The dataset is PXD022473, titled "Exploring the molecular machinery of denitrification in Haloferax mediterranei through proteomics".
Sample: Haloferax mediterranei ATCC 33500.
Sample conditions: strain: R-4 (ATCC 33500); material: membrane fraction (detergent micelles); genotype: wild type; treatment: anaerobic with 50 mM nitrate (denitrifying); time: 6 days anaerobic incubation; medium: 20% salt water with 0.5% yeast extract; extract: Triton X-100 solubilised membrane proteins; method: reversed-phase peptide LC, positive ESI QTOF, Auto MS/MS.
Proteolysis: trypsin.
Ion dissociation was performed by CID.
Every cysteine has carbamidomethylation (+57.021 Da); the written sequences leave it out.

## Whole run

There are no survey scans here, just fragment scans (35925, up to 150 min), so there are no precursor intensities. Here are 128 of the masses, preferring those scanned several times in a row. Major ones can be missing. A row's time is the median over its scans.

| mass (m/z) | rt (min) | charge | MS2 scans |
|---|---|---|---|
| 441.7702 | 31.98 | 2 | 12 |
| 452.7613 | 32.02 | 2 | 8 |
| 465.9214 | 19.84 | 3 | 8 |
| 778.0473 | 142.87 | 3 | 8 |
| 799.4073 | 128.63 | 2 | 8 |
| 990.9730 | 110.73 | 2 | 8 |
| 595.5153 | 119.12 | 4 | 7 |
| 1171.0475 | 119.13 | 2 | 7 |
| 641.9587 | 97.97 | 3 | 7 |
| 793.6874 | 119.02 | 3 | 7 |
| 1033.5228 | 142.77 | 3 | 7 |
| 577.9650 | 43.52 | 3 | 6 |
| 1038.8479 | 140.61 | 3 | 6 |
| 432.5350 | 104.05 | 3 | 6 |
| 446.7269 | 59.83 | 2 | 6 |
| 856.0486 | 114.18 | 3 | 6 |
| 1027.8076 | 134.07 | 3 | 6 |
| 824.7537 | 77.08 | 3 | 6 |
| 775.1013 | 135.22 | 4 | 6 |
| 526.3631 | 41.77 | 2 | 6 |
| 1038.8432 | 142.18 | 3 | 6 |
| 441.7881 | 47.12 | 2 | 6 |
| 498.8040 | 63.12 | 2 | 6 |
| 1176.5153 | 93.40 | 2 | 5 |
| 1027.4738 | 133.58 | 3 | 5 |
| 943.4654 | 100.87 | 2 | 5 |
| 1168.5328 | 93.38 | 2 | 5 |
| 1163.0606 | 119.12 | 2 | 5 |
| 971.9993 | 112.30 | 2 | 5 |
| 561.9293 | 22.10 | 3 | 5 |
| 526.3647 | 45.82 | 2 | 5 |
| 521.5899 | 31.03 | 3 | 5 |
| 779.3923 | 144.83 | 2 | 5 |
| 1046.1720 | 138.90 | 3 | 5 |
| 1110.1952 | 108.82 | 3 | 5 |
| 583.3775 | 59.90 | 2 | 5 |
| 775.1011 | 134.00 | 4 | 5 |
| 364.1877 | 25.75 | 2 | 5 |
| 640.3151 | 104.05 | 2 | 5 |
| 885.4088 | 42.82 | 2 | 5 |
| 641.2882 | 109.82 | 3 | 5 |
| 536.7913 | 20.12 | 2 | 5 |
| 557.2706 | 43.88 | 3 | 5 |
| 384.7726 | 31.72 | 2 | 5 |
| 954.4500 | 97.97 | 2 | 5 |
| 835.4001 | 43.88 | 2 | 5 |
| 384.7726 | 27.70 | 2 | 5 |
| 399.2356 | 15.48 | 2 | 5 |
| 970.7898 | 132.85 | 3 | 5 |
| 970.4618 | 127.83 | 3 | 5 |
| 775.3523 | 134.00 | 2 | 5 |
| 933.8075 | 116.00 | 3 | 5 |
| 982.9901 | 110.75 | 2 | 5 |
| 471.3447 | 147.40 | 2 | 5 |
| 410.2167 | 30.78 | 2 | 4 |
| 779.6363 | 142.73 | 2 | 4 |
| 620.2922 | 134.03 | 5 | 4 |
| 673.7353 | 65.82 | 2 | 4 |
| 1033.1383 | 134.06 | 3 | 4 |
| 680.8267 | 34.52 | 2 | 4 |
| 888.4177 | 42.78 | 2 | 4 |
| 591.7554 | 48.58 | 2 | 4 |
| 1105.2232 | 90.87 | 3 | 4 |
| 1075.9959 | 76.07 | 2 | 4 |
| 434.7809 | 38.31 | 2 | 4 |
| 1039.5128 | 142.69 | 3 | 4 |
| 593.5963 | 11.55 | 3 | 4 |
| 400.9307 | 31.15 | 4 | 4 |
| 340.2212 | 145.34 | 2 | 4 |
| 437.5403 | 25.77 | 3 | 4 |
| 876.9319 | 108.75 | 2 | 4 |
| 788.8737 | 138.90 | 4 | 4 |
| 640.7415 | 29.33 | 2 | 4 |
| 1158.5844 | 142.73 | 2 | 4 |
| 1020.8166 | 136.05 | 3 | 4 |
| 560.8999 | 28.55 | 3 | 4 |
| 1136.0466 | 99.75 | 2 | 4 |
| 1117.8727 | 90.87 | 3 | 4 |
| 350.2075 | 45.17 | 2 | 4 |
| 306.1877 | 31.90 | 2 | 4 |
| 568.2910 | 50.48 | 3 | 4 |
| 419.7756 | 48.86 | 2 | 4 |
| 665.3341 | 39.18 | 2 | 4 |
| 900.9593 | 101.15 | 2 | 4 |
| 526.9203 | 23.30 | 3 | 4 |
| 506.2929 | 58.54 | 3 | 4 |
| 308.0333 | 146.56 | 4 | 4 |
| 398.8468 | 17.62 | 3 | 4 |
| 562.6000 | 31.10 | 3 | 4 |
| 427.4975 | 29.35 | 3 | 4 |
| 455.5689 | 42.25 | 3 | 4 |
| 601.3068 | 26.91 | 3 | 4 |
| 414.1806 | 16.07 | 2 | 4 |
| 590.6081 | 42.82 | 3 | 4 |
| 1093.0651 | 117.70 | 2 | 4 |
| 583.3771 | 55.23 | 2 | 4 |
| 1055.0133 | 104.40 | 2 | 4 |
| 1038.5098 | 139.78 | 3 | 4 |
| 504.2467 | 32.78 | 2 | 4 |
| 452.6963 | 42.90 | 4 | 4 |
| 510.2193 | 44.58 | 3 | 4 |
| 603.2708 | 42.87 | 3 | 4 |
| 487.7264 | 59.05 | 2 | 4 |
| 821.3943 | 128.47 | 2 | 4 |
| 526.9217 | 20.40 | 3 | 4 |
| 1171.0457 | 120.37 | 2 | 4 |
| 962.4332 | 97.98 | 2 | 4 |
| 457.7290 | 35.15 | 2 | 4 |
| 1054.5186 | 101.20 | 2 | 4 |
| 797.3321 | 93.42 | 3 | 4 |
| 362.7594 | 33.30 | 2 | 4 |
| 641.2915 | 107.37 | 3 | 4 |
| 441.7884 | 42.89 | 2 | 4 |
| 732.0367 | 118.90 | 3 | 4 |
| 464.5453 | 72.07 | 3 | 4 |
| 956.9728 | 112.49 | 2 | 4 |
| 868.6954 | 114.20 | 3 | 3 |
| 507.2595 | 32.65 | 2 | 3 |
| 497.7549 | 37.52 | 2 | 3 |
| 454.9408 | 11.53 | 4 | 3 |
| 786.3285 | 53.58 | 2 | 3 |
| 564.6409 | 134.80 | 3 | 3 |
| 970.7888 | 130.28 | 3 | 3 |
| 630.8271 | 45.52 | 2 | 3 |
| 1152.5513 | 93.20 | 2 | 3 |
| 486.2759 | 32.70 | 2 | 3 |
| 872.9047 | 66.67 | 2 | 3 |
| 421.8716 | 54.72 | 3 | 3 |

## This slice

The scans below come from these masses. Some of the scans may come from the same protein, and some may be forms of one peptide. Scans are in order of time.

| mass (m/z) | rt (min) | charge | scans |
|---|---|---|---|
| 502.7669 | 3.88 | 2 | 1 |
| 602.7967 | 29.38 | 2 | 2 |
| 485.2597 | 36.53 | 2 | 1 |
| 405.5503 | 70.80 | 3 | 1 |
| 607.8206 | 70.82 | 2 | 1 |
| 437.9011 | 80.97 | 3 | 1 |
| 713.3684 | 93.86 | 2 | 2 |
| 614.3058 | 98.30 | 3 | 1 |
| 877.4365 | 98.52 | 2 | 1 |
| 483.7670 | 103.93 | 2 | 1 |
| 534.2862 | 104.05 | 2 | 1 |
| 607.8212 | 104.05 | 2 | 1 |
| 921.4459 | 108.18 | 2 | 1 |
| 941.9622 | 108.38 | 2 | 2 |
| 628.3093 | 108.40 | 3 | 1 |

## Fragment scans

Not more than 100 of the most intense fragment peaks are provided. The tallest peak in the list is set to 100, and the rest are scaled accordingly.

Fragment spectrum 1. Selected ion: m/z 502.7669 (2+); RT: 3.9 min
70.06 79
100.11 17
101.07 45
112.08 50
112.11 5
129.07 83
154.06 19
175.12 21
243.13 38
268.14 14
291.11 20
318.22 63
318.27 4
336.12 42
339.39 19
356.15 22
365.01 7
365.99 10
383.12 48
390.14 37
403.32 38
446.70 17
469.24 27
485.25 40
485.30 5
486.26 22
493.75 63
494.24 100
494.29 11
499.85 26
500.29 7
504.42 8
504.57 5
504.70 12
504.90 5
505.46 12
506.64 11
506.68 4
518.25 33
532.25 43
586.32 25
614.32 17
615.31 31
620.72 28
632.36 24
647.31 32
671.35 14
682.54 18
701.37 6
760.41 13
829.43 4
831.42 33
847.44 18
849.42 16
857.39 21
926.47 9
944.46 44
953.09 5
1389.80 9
Match: RSIEQSQR via the M+1 peak [0.90]
Labelled peaks:
| m/z | ion |
|---|---|
| 469.24 | b4-NH3 |
| 486.26 | b4 |
| 493.75 | p-NH3²⁺ |
| 614.32 | b5 |
| 647.31 | y5 |
| 701.37 | b6 |
| 760.41 | y6 |
| 829.43 | b7 |
| 847.44 | y7 |

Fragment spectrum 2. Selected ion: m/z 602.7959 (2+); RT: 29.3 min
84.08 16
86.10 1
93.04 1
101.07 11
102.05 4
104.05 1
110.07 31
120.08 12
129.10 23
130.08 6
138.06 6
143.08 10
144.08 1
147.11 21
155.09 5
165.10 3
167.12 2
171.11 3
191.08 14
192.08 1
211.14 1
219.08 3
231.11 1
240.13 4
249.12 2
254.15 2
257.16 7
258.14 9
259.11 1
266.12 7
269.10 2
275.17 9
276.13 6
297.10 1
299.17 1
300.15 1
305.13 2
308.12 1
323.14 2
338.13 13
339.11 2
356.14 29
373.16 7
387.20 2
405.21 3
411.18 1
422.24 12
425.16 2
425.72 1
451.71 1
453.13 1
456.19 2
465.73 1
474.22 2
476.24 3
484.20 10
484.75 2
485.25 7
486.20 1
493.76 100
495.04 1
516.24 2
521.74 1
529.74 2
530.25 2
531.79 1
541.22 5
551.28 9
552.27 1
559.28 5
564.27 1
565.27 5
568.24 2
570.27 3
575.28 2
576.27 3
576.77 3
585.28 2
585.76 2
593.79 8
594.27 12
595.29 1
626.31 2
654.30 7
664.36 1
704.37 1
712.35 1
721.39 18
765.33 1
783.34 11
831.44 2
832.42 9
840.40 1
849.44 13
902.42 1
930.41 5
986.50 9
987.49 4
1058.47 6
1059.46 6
Match: SMHQGIEFQK [0.99]
Labelled peaks:
| m/z | ion |
|---|---|
| 84.08 | imm K-NH3 |
| 86.10 | imm L/I |
| 101.07 | imm Q |
| 102.05 | imm E |
| 104.05 | imm M |
| 110.07 | imm H |
| 120.08 | imm F |
| 129.10 | y1-H2O |
| 130.08 | y1-NH3 |
| 147.11 | y1 |
| 171.11 | int. GI |
| 191.08 | a2 |
| 219.08 | b2 |
| 257.16 | y2-H2O |
| 258.14 | y2-NH3 |
| 266.12 | int. HQ |
| 275.17 | y2 |
| 276.13 | int. FQ |
| 299.17 | int. QGI |
| 323.14 | int. HQG |
| 338.13 | b3-H2O |
| 356.14 | b3 |
| 405.21 | y3-NH3 |
| 422.24 | y3 |
| 484.20 | b4 |
| 484.75 | y8-H2O²⁺ |
| 485.25 | y8-NH3²⁺ |
| 493.76 | y8²⁺ |
| 529.74 | b9²⁺ |
| 541.22 | b5 |
| 551.28 | y4 |
| 559.28 | y9²⁺ |
| 593.79 | p-H2O²⁺ |
| 594.27 | p-NH3²⁺ |
| 626.31 | a6 |
| 654.30 | b6 |
| 664.36 | y5 |
| 704.37 | y6-NH3 |
| 721.39 | y6 |
| 765.33 | b7-H2O |
| 783.34 | b7 |
| 831.44 | y7-H2O |
| 832.42 | y7-NH3 |
| 849.44 | y7 |
| 902.42 | a8 |
| 930.41 | b8 |
| 986.50 | y8 |
| 1058.47 | b9 |

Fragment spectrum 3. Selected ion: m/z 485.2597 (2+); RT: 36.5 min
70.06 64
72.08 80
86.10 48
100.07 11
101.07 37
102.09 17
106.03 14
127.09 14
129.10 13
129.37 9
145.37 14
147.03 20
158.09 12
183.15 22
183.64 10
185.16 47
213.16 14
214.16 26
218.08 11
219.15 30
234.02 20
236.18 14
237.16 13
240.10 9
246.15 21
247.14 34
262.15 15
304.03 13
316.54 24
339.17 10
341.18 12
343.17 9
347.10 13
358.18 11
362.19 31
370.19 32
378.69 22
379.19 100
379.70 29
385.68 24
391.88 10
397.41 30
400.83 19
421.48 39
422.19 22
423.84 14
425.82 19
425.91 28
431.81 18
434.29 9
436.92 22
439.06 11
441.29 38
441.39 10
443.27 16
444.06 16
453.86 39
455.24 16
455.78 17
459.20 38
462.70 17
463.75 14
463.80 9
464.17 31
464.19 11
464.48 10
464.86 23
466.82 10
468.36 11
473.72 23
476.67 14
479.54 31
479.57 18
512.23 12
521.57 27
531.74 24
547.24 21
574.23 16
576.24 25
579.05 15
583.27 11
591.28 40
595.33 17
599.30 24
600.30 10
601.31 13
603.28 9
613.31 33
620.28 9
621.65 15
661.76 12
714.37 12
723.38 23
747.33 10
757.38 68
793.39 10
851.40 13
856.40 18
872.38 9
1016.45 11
Match: VFQAVYSR [0.90]
Labelled peaks:
| m/z | ion |
|---|---|
| 72.08 | imm V |
| 101.07 | imm Q |
| 158.09 | y1-NH3 |
| 247.14 | b2 |
| 262.15 | y2 |
| 358.18 | b3-NH3 |
| 723.38 | y6 |

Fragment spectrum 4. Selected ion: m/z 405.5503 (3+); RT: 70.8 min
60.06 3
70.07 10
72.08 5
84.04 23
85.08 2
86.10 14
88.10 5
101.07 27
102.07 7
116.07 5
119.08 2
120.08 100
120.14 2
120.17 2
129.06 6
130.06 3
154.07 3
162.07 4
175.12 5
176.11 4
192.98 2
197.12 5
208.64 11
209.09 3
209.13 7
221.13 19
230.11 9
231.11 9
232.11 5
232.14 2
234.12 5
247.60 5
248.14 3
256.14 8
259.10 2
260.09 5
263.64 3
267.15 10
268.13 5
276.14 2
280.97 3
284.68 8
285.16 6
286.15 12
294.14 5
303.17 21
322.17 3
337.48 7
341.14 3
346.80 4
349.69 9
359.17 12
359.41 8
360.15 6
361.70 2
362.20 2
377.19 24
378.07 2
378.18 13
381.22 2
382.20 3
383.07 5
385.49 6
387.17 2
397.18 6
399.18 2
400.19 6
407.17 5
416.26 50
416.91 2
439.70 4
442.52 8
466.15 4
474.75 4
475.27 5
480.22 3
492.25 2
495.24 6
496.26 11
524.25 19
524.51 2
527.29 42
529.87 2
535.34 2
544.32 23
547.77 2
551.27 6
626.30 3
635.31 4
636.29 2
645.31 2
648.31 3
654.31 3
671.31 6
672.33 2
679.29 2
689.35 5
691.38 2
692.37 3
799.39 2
Match: FTQFFQLQR [0.99]
Labelled peaks:
| m/z | ion |
|---|---|
| 84.04 | imm Q-NH3 |
| 86.10 | imm L/I |
| 101.07 | imm Q |
| 120.08 | imm F |
| 175.12 | y1 |
| 208.64 | y3²⁺ |
| 221.13 | a2 |
| 230.11 | int. TQ |
| 231.11 | b2-H2O |
| 285.16 | y2-H2O |
| 286.15 | y2-NH3 |
| 303.17 | y2 |
| 359.17 | b3-H2O |
| 360.15 | b3-NH3 |
| 377.19 | b3 |
| 416.26 | y3 |
| 496.26 | a4 |
| 524.25 | b4 |
| 527.29 | y4-NH3 |
| 544.32 | y4 |
| 671.31 | b5 |
| 691.38 | y5 |
| 799.39 | b6 |

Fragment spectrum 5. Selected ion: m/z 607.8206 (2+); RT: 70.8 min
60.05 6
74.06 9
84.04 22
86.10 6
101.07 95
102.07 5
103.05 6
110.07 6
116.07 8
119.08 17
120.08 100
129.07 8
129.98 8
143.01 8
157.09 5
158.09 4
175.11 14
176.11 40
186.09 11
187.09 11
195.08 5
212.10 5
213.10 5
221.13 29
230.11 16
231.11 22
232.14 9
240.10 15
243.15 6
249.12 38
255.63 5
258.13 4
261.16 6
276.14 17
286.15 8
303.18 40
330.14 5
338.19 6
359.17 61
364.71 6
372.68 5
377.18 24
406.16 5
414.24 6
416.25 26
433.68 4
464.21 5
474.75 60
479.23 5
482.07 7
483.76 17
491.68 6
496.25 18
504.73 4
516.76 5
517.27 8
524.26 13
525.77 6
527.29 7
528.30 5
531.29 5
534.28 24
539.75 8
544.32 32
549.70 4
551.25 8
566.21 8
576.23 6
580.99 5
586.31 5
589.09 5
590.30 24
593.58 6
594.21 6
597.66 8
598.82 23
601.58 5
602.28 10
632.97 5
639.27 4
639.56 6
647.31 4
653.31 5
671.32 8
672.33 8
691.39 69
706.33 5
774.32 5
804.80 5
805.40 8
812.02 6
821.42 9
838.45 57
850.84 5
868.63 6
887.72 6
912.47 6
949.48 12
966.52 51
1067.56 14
Same neutral mass as scan 4, at another charge and at about the same time. Recurring here: that scan's b3, b5, y2, y3, y4 and y5.
Match: FTQFFQLQR [0.99]
Labelled peaks:
| m/z | ion |
|---|---|
| 74.06 | imm T |
| 84.04 | imm Q-NH3 |
| 86.10 | imm L/I |
| 101.07 | imm Q |
| 102.07 | imm Q isotope |
| 120.08 | imm F |
| 158.09 | y1-NH3 |
| 221.13 | a2 |
| 230.11 | int. TQ |
| 231.11 | b2-H2O |
| 249.12 | b2 |
| 276.14 | int. QF |
| 286.15 | y2-NH3 |
| 303.18 | y2 |
| 359.17 | b3-H2O |
| 377.18 | b3 |
| 416.25 | y3 |
| 483.76 | y7²⁺ |
| 525.77 | y8-NH3²⁺ |
| 527.29 | y4-NH3 |
| 534.28 | y8²⁺ |
| 544.32 | y4 |
| 598.82 | p-H2O²⁺ |
| 653.31 | b5-H2O |
| 671.32 | b5 |
| 691.39 | y5 |
| 821.42 | y6-NH3 |
| 838.45 | y6 |
| 912.47 | b7 |
| 949.48 | y7-NH3 |
| 966.52 | y7 |
| 1067.56 | y8 |

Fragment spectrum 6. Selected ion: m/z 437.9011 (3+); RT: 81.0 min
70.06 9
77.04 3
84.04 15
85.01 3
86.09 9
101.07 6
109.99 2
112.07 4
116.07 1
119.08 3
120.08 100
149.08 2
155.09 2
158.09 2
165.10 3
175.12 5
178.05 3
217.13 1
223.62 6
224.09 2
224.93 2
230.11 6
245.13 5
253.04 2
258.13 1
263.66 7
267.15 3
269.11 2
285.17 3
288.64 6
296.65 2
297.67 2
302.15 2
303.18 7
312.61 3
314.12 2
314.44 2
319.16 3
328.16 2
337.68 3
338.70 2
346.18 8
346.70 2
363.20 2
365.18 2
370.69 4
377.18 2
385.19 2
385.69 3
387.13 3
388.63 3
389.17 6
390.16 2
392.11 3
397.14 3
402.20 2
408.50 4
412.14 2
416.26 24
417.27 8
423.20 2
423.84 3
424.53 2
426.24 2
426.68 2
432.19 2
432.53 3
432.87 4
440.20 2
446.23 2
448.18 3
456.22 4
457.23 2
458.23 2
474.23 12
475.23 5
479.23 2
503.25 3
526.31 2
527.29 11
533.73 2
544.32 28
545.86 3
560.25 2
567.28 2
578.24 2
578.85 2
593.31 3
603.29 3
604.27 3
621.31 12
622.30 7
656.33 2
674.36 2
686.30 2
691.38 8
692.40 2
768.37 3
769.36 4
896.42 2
Against scan 4, the neutral mass is about 97.05 Da heavier. The peaks in common include that scan's y1, y2, y3, y4 and y5. Shifted by that mass: scan 4's b3 to 474.23 (b4 here), b4 to 621.31 (b5 here), b5 to 768.37 (b6 here), b6 to 896.42 (b7 here).
Match: PFTQFFQLQR [0.99]
Labelled peaks:
| m/z | ion |
|---|---|
| 70.06 | imm P |
| 84.04 | imm Q-NH3 |
| 86.09 | imm L/I |
| 101.07 | imm Q |
| 120.08 | imm F |
| 158.09 | y1-NH3 |
| 175.12 | y1 |
| 217.13 | a2 |
| 230.11 | int. TQ |
| 245.13 | b2 |
| 285.17 | y2-H2O |
| 303.18 | y2 |
| 328.16 | b3-H2O |
| 337.68 | y5-NH3²⁺ |
| 346.18 | b3 |
| 377.18 | int. FTQ |
| 416.26 | y3 |
| 456.22 | b4-H2O |
| 474.23 | b4 |
| 526.31 | y4-H2O |
| 527.29 | y4-NH3 |
| 544.32 | y4 |
| 593.31 | a5 |
| 603.29 | b5-H2O |
| 604.27 | b5-NH3 |
| 621.31 | b5 |
| 674.36 | y5-NH3 |
| 691.38 | y5 |
| 768.37 | b6 |
| 896.42 | b7 |

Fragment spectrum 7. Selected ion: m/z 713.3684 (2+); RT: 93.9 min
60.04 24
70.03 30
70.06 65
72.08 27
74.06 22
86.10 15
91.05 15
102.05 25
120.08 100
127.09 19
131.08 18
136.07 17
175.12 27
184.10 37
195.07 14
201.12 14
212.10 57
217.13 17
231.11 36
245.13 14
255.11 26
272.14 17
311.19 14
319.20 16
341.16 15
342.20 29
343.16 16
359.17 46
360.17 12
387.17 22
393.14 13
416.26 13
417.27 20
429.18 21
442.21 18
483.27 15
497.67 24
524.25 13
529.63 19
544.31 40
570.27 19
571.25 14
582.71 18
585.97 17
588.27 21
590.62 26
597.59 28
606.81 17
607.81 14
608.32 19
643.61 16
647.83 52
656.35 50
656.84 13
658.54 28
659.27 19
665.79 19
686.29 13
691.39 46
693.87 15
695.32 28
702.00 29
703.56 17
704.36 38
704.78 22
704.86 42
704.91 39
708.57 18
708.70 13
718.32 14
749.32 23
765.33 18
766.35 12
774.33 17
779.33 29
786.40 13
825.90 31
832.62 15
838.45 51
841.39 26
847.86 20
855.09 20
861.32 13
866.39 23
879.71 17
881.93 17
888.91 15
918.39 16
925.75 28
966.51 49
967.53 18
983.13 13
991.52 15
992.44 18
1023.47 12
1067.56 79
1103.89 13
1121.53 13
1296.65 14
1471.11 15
Against scan 6, this peptide measures about 114.04 Da heavier. Shared peaks include that scan's y1, y3, y4 and y5. Shifted by that mass: scan 6's b2 to 359.17 (b3 here), b4 to 588.27 (b5 here).
Match: NPFTQFFQLQR [0.99]
Labelled peaks:
| m/z | ion |
|---|---|
| 70.06 | imm P |
| 74.06 | imm T |
| 86.10 | imm L/I |
| 120.08 | imm F |
| 175.12 | y1 |
| 184.10 | a2 |
| 195.07 | b2-NH3 |
| 212.10 | b2 |
| 341.16 | b3-H2O |
| 359.17 | b3 |
| 416.26 | y3 |
| 442.21 | b4-H2O |
| 524.25 | int. FTQF |
| 544.31 | y4 |
| 570.27 | b5-H2O |
| 571.25 | b5-NH3 |
| 588.27 | b5 |
| 607.81 | y9²⁺ |
| 647.83 | y10-NH3²⁺ |
| 656.35 | y10²⁺ |
| 691.39 | y5 |
| 704.36 | p-H2O²⁺ |
| 704.86 | p-NH3²⁺ |
| 718.32 | b6-NH3 |
| 838.45 | y6 |
| 966.51 | y7 |
| 1067.56 | y8 |

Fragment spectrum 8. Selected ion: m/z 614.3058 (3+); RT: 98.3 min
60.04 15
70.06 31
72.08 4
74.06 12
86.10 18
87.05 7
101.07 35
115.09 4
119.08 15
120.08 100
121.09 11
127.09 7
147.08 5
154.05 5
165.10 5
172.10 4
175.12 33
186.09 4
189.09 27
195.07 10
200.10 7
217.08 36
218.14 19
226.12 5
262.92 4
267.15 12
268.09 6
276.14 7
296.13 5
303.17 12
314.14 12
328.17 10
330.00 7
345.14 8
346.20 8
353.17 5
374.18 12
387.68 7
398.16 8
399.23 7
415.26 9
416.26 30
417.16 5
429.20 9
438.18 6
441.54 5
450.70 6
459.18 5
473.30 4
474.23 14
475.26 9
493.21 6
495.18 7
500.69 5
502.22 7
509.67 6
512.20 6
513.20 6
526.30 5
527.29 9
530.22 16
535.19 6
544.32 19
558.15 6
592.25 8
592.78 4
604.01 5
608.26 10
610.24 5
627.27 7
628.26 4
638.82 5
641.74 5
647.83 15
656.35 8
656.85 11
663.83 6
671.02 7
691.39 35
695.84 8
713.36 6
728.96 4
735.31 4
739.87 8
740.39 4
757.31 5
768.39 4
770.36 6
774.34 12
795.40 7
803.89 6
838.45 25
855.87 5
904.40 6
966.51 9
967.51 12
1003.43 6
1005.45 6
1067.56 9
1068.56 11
Against scan 7, this peptide measures about 415.17 Da heavier. Shared peaks include scan 7's y1, y3, y4, y5, y6, y7, y8 and y10²⁺. Moved by the same mass: scan 7's b2 to 627.27 (b6 here), b3 to 774.34 (b7 here), b5 to 1003.43 (b9 here).
Match: SEQANPFTQFFQLQR [0.99]
Labelled peaks:
| m/z | ion |
|---|---|
| 60.04 | a1 |
| 70.06 | imm P |
| 74.06 | imm T |
| 86.10 | imm L/I |
| 101.07 | imm Q |
| 120.08 | imm F |
| 175.12 | y1 |
| 186.09 | int. AN |
| 189.09 | a2 |
| 200.10 | int. QA |
| 217.08 | b2 |
| 303.17 | y2 |
| 314.14 | int. QAN |
| 345.14 | b3 |
| 346.20 | y5²⁺ |
| 398.16 | b4-H2O |
| 399.23 | y3-NH3 |
| 416.26 | y3 |
| 502.22 | a5 |
| 513.20 | b5-NH3 |
| 527.29 | y4-NH3 |
| 530.22 | b5 |
| 544.32 | y4 |
| 610.24 | b6-NH3 |
| 627.27 | b6 |
| 647.83 | y10-NH3²⁺ |
| 656.35 | y10²⁺ |
| 656.85 | y10²⁺ isotope |
| 691.39 | y5 |
| 713.36 | y11²⁺ |
| 739.87 | y12-H2O²⁺ |
| 740.39 | y12-NH3²⁺ |
| 757.31 | b7-NH3 |
| 774.34 | b7 |
| 803.89 | y13-H2O²⁺ |
| 838.45 | y6 |
| 966.51 | y7 |
| 1003.43 | b9 |
| 1067.56 | y8 |
| 1068.56 | y8 isotope |

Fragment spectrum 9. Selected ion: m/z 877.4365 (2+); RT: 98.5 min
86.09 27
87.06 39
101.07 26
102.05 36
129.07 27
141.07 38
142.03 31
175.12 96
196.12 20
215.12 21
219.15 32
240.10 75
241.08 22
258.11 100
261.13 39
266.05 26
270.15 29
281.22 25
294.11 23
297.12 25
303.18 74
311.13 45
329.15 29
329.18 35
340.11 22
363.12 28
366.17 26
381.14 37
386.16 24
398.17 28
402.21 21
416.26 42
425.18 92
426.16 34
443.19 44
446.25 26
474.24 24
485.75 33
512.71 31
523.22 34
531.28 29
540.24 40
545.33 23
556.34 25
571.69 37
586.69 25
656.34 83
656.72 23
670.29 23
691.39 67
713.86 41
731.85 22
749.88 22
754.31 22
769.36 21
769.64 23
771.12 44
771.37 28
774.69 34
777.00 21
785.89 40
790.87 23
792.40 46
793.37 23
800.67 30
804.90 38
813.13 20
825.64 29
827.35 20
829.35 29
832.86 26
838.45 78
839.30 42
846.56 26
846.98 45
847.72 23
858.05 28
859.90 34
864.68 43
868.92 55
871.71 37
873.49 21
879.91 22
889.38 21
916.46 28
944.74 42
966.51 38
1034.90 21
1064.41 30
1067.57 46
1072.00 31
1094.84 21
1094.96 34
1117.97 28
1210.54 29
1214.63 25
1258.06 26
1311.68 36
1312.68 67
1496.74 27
Relative to scan 8, this peptide measures about 87.04 Da lighter. The peaks in common include that scan's y1, y2, y3, y5, y6, y7, y8 and y10²⁺. Moved by the same mass: that scan's b3 to 258.11 (b2 here), b6 to 540.24 (b5 here).
Match: EQANPFTQFFQLQR [0.99]
Labelled peaks:
| m/z | ion |
|---|---|
| 86.09 | imm L/I |
| 87.06 | imm N |
| 101.07 | imm Q |
| 102.05 | a1 |
| 175.12 | y1 |
| 240.10 | b2-H2O |
| 241.08 | b2-NH3 |
| 258.11 | b2 |
| 303.18 | y2 |
| 311.13 | b3-H2O |
| 329.15 | b3 |
| 416.26 | y3 |
| 425.18 | b4-H2O |
| 426.16 | b4-NH3 |
| 443.19 | b4 |
| 523.22 | b5-NH3 |
| 540.24 | b5 |
| 656.34 | y10²⁺ |
| 670.29 | b6-NH3 |
| 691.39 | y5 |
| 838.45 | y6 |
| 868.92 | p-NH3²⁺ |
| 966.51 | y7 |
| 1067.57 | y8 |
| 1210.54 | b10 |
| 1214.63 | y9 |
| 1311.68 | y10 |
| 1496.74 | y12 |

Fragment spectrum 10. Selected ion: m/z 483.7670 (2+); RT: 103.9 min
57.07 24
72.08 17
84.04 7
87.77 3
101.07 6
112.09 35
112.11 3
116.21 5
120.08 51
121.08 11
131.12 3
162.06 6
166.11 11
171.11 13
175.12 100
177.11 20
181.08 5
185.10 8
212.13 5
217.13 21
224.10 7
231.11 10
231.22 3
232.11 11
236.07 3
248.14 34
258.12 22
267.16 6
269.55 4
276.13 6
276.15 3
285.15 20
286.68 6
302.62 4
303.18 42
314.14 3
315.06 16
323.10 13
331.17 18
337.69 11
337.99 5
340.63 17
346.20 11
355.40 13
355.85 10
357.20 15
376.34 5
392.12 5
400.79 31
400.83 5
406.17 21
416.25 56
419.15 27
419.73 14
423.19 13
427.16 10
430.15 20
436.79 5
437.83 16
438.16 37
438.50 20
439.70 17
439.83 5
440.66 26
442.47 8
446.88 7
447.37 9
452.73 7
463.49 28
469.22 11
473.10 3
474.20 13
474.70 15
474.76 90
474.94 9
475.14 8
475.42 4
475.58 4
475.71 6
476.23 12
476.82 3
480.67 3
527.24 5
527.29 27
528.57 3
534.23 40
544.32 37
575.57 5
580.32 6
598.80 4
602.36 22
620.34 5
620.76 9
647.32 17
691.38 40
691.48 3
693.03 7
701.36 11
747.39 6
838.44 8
Against scan 5, the neutral mass is about 248.11 Da lighter. Recurring here: that scan's y2, y3, y4, y5 and y6.
Match: QFFQLQR [0.90]
Labelled peaks:
| m/z | ion |
|---|---|
| 112.09 | imm R-NH3 |
| 120.08 | imm F |
| 175.12 | y1 |
| 248.14 | a2 |
| 258.12 | b2-H2O |
| 276.13 | b2 |
| 303.18 | y2 |
| 337.69 | y5-NH3²⁺ |
| 346.20 | y5²⁺ |
| 406.17 | b3-NH3 |
| 416.25 | y3 |
| 419.73 | y6²⁺ |
| 474.76 | p-H2O²⁺ |
| 527.29 | y4-NH3 |
| 534.23 | b4-NH3 |
| 544.32 | y4 |
| 647.32 | b5-NH3 |
| 691.38 | y5 |
| 838.44 | y6 |

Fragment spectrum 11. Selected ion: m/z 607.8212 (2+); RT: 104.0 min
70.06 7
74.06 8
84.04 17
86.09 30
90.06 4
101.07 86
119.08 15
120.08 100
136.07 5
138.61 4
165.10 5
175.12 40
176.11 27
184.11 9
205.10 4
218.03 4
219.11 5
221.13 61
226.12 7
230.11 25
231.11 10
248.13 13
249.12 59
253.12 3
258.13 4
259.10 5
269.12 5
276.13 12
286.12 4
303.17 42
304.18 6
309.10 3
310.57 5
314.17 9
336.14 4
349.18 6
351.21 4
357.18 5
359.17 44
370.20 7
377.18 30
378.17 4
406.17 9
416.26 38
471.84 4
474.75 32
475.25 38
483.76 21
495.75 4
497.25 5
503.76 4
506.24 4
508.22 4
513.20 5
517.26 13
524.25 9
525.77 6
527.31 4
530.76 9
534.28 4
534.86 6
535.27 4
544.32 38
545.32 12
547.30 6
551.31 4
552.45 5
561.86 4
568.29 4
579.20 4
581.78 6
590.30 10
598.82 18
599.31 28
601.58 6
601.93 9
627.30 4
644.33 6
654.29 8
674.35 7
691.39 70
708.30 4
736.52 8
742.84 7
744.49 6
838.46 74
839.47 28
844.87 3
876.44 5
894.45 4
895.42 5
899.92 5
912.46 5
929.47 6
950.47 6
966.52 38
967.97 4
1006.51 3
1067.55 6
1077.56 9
The same precursor as scan 5, but 33 min later. Recurring here: that scan's y3, y4, y5, y6, y7, y7²⁺, y8 and y8²⁺.
Match: FTQFFQLQR [0.99]
Labelled peaks:
| m/z | ion |
|---|---|
| 74.06 | imm T |
| 84.04 | imm Q-NH3 |
| 86.09 | imm L/I |
| 101.07 | imm Q |
| 120.08 | imm F |
| 175.12 | y1 |
| 221.13 | a2 |
| 230.11 | int. TQ |
| 231.11 | b2-H2O |
| 249.12 | b2 |
| 276.13 | int. QF |
| 303.17 | y2 |
| 349.18 | a3 |
| 359.17 | b3-H2O |
| 377.18 | b3 |
| 416.26 | y3 |
| 475.25 | y7-NH3²⁺ |
| 483.76 | y7²⁺ |
| 506.24 | b4-H2O |
| 524.25 | b4 |
| 525.77 | y8-NH3²⁺ |
| 534.28 | y8²⁺ |
| 544.32 | y4 |
| 598.82 | p-H2O²⁺ |
| 599.31 | p-NH3²⁺ |
| 654.29 | b5-NH3 |
| 674.35 | y5-NH3 |
| 691.39 | y5 |
| 838.46 | y6 |
| 894.45 | b7-H2O |
| 895.42 | b7-NH3 |
| 912.46 | b7 |
| 966.52 | y7 |
| 1067.55 | y8 |

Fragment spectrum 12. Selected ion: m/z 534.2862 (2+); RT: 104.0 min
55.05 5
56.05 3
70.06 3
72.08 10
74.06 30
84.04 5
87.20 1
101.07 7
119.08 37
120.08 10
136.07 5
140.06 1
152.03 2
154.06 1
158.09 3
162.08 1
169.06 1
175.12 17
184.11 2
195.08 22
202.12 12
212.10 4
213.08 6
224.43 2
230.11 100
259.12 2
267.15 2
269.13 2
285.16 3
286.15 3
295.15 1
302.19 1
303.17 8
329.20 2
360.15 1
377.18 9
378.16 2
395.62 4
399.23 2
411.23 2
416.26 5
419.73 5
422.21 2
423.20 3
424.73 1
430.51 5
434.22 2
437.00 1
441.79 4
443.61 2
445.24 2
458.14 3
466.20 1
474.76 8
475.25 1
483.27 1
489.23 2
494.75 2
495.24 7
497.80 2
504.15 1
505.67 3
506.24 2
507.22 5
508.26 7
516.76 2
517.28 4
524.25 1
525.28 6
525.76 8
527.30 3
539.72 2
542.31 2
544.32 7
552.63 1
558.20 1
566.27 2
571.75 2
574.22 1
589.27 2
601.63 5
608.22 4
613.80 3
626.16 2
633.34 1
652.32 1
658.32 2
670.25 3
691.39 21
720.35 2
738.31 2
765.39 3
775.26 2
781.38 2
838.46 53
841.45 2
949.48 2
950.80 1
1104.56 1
Relative to scan 10, the neutral mass is about 101.04 Da heavier. Shared peaks include scan 10's y1, y2, y3, y4, y5, y6 and y6²⁺. Moved by the same mass: that scan's b2 to 377.18 (b3 here).
Match: TQFFQLQR [0.99]
Labelled peaks:
| m/z | ion |
|---|---|
| 74.06 | a1 |
| 101.07 | imm Q |
| 120.08 | imm F |
| 158.09 | y1-NH3 |
| 175.12 | y1 |
| 202.12 | a2 |
| 212.10 | b2-H2O |
| 230.11 | b2 |
| 285.16 | y2-H2O |
| 286.15 | y2-NH3 |
| 303.17 | y2 |
| 360.15 | b3-NH3 |
| 377.18 | b3 |
| 399.23 | y3-NH3 |
| 411.23 | y6-NH3²⁺ |
| 416.26 | y3 |
| 419.73 | y6²⁺ |
| 423.20 | int. QFF |
| 475.25 | y7-NH3²⁺ |
| 506.24 | b4-H2O |
| 507.22 | b4-NH3 |
| 517.28 | int. FQLQ |
| 524.25 | b4 |
| 525.28 | p-H2O²⁺ |
| 527.30 | y4-NH3 |
| 544.32 | y4 |
| 652.32 | b5 |
| 691.39 | y5 |
| 765.39 | b6 |
| 838.46 | y6 |
| 949.48 | y7-NH3 |

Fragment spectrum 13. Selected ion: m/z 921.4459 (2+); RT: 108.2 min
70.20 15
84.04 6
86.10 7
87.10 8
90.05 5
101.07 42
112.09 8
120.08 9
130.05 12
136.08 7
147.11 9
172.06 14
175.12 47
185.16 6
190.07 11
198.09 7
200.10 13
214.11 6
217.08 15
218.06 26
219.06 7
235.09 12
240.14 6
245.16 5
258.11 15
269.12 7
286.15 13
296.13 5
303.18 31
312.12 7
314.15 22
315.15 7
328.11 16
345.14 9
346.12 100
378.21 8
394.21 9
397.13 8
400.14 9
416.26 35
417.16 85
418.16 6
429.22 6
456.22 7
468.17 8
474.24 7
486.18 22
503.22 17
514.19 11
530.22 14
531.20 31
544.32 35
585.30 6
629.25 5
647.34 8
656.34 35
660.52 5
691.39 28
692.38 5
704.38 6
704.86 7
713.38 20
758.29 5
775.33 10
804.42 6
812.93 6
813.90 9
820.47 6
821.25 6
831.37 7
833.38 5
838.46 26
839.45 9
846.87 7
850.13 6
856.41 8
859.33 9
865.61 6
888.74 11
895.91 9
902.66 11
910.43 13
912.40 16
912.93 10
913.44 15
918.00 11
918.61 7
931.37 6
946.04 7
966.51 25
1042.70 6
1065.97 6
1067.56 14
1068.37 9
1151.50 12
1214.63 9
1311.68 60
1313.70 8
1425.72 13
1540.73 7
Compared with scan 8, this peptide measures about 0.98 Da heavier. Recurring here: that scan's y3, y4, y5, y6, y7, y8, y10²⁺ and y11²⁺. Moved by the same mass: scan 8's b3 to 346.12, b5 to 531.20, b7 to 775.33.
Match: SEQ(deam)ANPFTQFFQLQR [0.95]
Labelled peaks:
| m/z | ion |
|---|---|
| 86.10 | imm L/I |
| 101.07 | imm Q |
| 112.09 | imm R-NH3 |
| 120.08 | imm F |
| 175.12 | y1 |
| 217.08 | b2 |
| 286.15 | y2-NH3 |
| 303.18 | y2 |
| 328.11 | b3-H2O |
| 346.12 | b3 |
| 400.14 | b4-NH3 |
| 416.26 | y3 |
| 417.16 | b4 |
| 474.24 | int. PFTQ |
| 531.20 | b5 |
| 544.32 | y4 |
| 647.34 | y10-H2O²⁺ |
| 656.34 | y10²⁺ |
| 691.39 | y5 |
| 704.86 | y11-NH3²⁺ |
| 713.38 | y11²⁺ |
| 758.29 | b7-NH3 |
| 775.33 | b7 |
| 838.46 | y6 |
| 912.93 | p-NH3²⁺ |
| 913.44 | p-NH3²⁺ isotope |
| 966.51 | y7 |
| 1067.56 | y8 |
| 1151.50 | b10 |
| 1214.63 | y9 |
| 1311.68 | y10 |
| 1425.72 | y11 |

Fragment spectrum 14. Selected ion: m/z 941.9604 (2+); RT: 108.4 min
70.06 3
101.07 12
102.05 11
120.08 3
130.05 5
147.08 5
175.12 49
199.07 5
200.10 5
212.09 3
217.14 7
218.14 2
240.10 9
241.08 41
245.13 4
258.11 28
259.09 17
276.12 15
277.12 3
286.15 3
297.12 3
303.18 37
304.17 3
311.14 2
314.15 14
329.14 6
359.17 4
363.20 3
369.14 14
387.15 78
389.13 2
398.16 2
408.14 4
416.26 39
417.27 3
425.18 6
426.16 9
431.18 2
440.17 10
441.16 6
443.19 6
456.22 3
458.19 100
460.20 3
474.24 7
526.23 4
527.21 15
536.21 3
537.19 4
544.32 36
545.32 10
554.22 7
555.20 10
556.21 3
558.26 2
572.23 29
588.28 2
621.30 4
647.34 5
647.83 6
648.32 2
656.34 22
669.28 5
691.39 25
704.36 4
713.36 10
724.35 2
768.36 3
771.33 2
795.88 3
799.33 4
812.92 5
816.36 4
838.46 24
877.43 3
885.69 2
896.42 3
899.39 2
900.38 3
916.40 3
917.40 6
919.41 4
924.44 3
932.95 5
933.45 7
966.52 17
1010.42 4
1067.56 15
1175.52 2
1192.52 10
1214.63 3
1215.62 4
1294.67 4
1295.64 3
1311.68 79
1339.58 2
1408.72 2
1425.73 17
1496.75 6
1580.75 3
Against scan 8, this peptide measures about 42.01 Da heavier. Shared peaks include that scan's y3, y4, y5, y6, y7, y8, y10²⁺ and y11²⁺. Shifted by that mass: that scan's b2 to 259.09, b3 to 387.15, b5 to 572.23, b6 to 669.28, b7 to 816.36.
Match: (ac)-SEQANPFTQFFQLQR [0.99]
Labelled peaks:
| m/z | ion |
|---|---|
| 70.06 | imm P |
| 101.07 | imm Q |
| 102.05 | a1 |
| 120.08 | imm F |
| 130.05 | b1 |
| 175.12 | y1 |
| 200.10 | int. QA |
| 240.10 | int. EQ-H2O |
| 241.08 | b2-H2O |
| 245.13 | int. PF |
| 258.11 | int. EQ |
| 259.09 | b2 |
| 286.15 | y2-NH3 |
| 303.18 | y2 |
| 311.14 | int. EQA-H2O |
| 314.15 | int. QAN |
| 329.14 | int. EQA |
| 359.17 | int. NPF |
| 369.14 | b3-H2O |
| 387.15 | b3 |
| 416.26 | y3 |
| 440.17 | b4-H2O |
| 441.16 | b4-NH3 |
| 443.19 | int. EQAN |
| 458.19 | b4 |
| 474.24 | int. PFTQ |
| 544.32 | y4 |
| 554.22 | b5-H2O |
| 555.20 | b5-NH3 |
| 572.23 | b5 |
| 621.30 | int. PFTQF |
| 647.34 | y10-H2O²⁺ |
| 647.83 | y10-NH3²⁺ |
| 656.34 | y10²⁺ |
| 669.28 | b6 |
| 691.39 | y5 |
| 704.36 | y11-H2O²⁺ |
| 713.36 | y11²⁺ |
| 799.33 | b7-NH3 |
| 812.92 | y13²⁺ |
| 816.36 | b7 |
| 838.46 | y6 |
| 877.43 | y14²⁺ |
| 899.39 | b8-H2O |
| 900.38 | b8-NH3 |
| 917.40 | b8 |
| 932.95 | p-H2O²⁺ |
| 933.45 | p-NH3²⁺ |
| 966.52 | y7 |
| 1067.56 | y8 |
| 1192.52 | b10 |
| 1214.63 | y9 |
| 1294.67 | y10-NH3 |
| 1311.68 | y10 |
| 1339.58 | b11 |
| 1408.72 | y11-NH3 |
| 1425.73 | y11 |
| 1496.75 | y12 |
| 1580.75 | b13 |

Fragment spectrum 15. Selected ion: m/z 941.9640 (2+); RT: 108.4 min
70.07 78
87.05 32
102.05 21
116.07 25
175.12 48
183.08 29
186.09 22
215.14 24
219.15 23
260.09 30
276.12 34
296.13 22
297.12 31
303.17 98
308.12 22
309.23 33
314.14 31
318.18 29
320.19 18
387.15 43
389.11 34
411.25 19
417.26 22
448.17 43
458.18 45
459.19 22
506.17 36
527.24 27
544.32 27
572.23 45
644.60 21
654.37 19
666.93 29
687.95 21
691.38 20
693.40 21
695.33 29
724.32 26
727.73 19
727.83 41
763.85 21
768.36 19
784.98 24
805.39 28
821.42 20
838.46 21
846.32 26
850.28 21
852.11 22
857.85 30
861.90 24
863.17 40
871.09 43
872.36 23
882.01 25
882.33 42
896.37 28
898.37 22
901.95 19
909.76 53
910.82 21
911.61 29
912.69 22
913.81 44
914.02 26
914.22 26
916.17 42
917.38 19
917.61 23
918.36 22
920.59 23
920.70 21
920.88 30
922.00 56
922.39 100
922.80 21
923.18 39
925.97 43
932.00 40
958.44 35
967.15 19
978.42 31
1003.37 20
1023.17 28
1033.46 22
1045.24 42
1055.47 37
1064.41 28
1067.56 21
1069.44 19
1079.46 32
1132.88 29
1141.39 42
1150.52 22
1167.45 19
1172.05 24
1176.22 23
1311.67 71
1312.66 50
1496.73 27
The same precursor as scan 14 and at about the same time. The peaks in common include that scan's y1, y2, y4, y5, y6, y8, y10 and y12.
Match: (ac)-SEQANPFTQFFQLQR [0.99]
Labelled peaks:
| m/z | ion |
|---|---|
| 70.07 | imm P |
| 87.05 | imm N |
| 102.05 | a1 |
| 175.12 | y1 |
| 303.17 | y2 |
| 387.15 | b3 |
| 458.18 | b4 |
| 544.32 | y4 |
| 572.23 | b5 |
| 691.38 | y5 |
| 821.42 | y6-NH3 |
| 838.46 | y6 |
| 917.38 | b8 |
| 1067.56 | y8 |
| 1311.67 | y10 |
| 1496.73 | y12 |

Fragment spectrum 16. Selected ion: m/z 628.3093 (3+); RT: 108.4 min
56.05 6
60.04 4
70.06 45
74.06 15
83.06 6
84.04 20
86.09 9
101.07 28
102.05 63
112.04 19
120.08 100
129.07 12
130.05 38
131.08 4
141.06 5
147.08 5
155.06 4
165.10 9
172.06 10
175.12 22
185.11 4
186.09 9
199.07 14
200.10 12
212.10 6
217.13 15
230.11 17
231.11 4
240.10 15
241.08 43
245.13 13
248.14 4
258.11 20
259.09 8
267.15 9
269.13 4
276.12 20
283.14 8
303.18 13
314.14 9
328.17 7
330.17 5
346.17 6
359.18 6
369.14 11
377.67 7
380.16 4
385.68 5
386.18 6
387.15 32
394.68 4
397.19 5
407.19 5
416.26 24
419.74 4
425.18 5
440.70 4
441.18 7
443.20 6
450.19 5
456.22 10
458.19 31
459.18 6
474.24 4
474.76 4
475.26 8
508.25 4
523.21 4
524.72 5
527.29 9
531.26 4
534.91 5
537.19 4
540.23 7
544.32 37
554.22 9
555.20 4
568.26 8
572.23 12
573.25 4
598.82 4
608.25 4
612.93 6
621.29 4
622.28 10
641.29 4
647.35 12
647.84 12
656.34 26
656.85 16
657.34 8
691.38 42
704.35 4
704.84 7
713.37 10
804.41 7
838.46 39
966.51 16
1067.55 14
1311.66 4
The same neutral mass as scan 14, in a different charge state and at about the same time. Recurring here: that scan's y4, y5, y6, y7, y8, y10, y10²⁺ and y11²⁺.
Match: (ac)-SEQANPFTQFFQLQR [0.99]
Labelled peaks:
| m/z | ion |
|---|---|
| 60.04 | imm S |
| 70.06 | imm P |
| 84.04 | imm E-H2O |
| 86.09 | imm L/I |
| 101.07 | imm Q |
| 102.05 | a1 |
| 120.08 | imm F |
| 130.05 | b1 |
| 175.12 | y1 |
| 186.09 | int. AN |
| 212.10 | int. NP |
| 217.13 | int. PF-CO |
| 230.11 | int. TQ |
| 240.10 | int. EQ-H2O |
| 241.08 | b2-H2O |
| 245.13 | int. PF |
| 258.11 | int. EQ |
| 259.09 | b2 |
| 283.14 | int. ANP |
| 303.18 | y2 |
| 314.14 | int. QAN |
| 328.17 | int. PFT-H2O |
| 346.17 | int. PFT |
| 369.14 | b3-H2O |
| 387.15 | b3 |
| 416.26 | y3 |
| 419.74 | y6²⁺ |
| 458.19 | b4 |
| 527.29 | y4-NH3 |
| 544.32 | y4 |
| 554.22 | b5-H2O |
| 555.20 | b5-NH3 |
| 572.23 | b5 |
| 598.82 | y9-H2O²⁺ |
| 647.35 | y10-H2O²⁺ |
| 647.84 | y10-NH3²⁺ |
| 656.34 | y10²⁺ |
| 691.38 | y5 |
| 704.35 | y11-H2O²⁺ |
| 713.37 | y11²⁺ |
| 804.41 | y13-NH3²⁺ |
| 838.46 | y6 |
| 966.51 | y7 |
| 1067.55 | y8 |
| 1311.66 | y10 |

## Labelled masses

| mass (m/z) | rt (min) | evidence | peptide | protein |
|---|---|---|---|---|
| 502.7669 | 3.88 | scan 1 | RSIEQSQR via the M+1 peak | phaP |
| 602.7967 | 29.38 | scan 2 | SMHQGIEFQK | phaP |
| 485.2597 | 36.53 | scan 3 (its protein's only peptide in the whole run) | VFQAVYSR | DUF7975 domain-containing protein (I3R7I5) (rests on one peptide) |
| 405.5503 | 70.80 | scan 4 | FTQFFQLQR | phaP |
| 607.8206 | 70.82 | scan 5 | FTQFFQLQR | phaP |
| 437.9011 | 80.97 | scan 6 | PFTQFFQLQR | phaP |
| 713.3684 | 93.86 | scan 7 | NPFTQFFQLQR | phaP |
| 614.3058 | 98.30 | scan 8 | SEQANPFTQFFQLQR | phaP |
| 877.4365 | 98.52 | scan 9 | EQANPFTQFFQLQR | phaP |
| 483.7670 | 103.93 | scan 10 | QFFQLQR | phaP |
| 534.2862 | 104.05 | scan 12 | TQFFQLQR | phaP |
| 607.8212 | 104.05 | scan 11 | FTQFFQLQR | phaP |
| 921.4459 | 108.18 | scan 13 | SEQ(deam)ANPFTQFFQLQR | phaP |
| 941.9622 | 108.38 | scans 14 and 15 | (ac)-SEQANPFTQFFQLQR | phaP |
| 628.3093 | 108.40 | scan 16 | (ac)-SEQANPFTQFFQLQR | phaP |

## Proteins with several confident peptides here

- Scans 1, 2, 4, 5, 6, 7, 8, 9, 10, 11, 12, 13, 14, 15 and 16: 9 peptides of PHA granule-associated protein PhaP (phaP, I3R9Z2). These scans cover residues 2-34 of its 154 residues.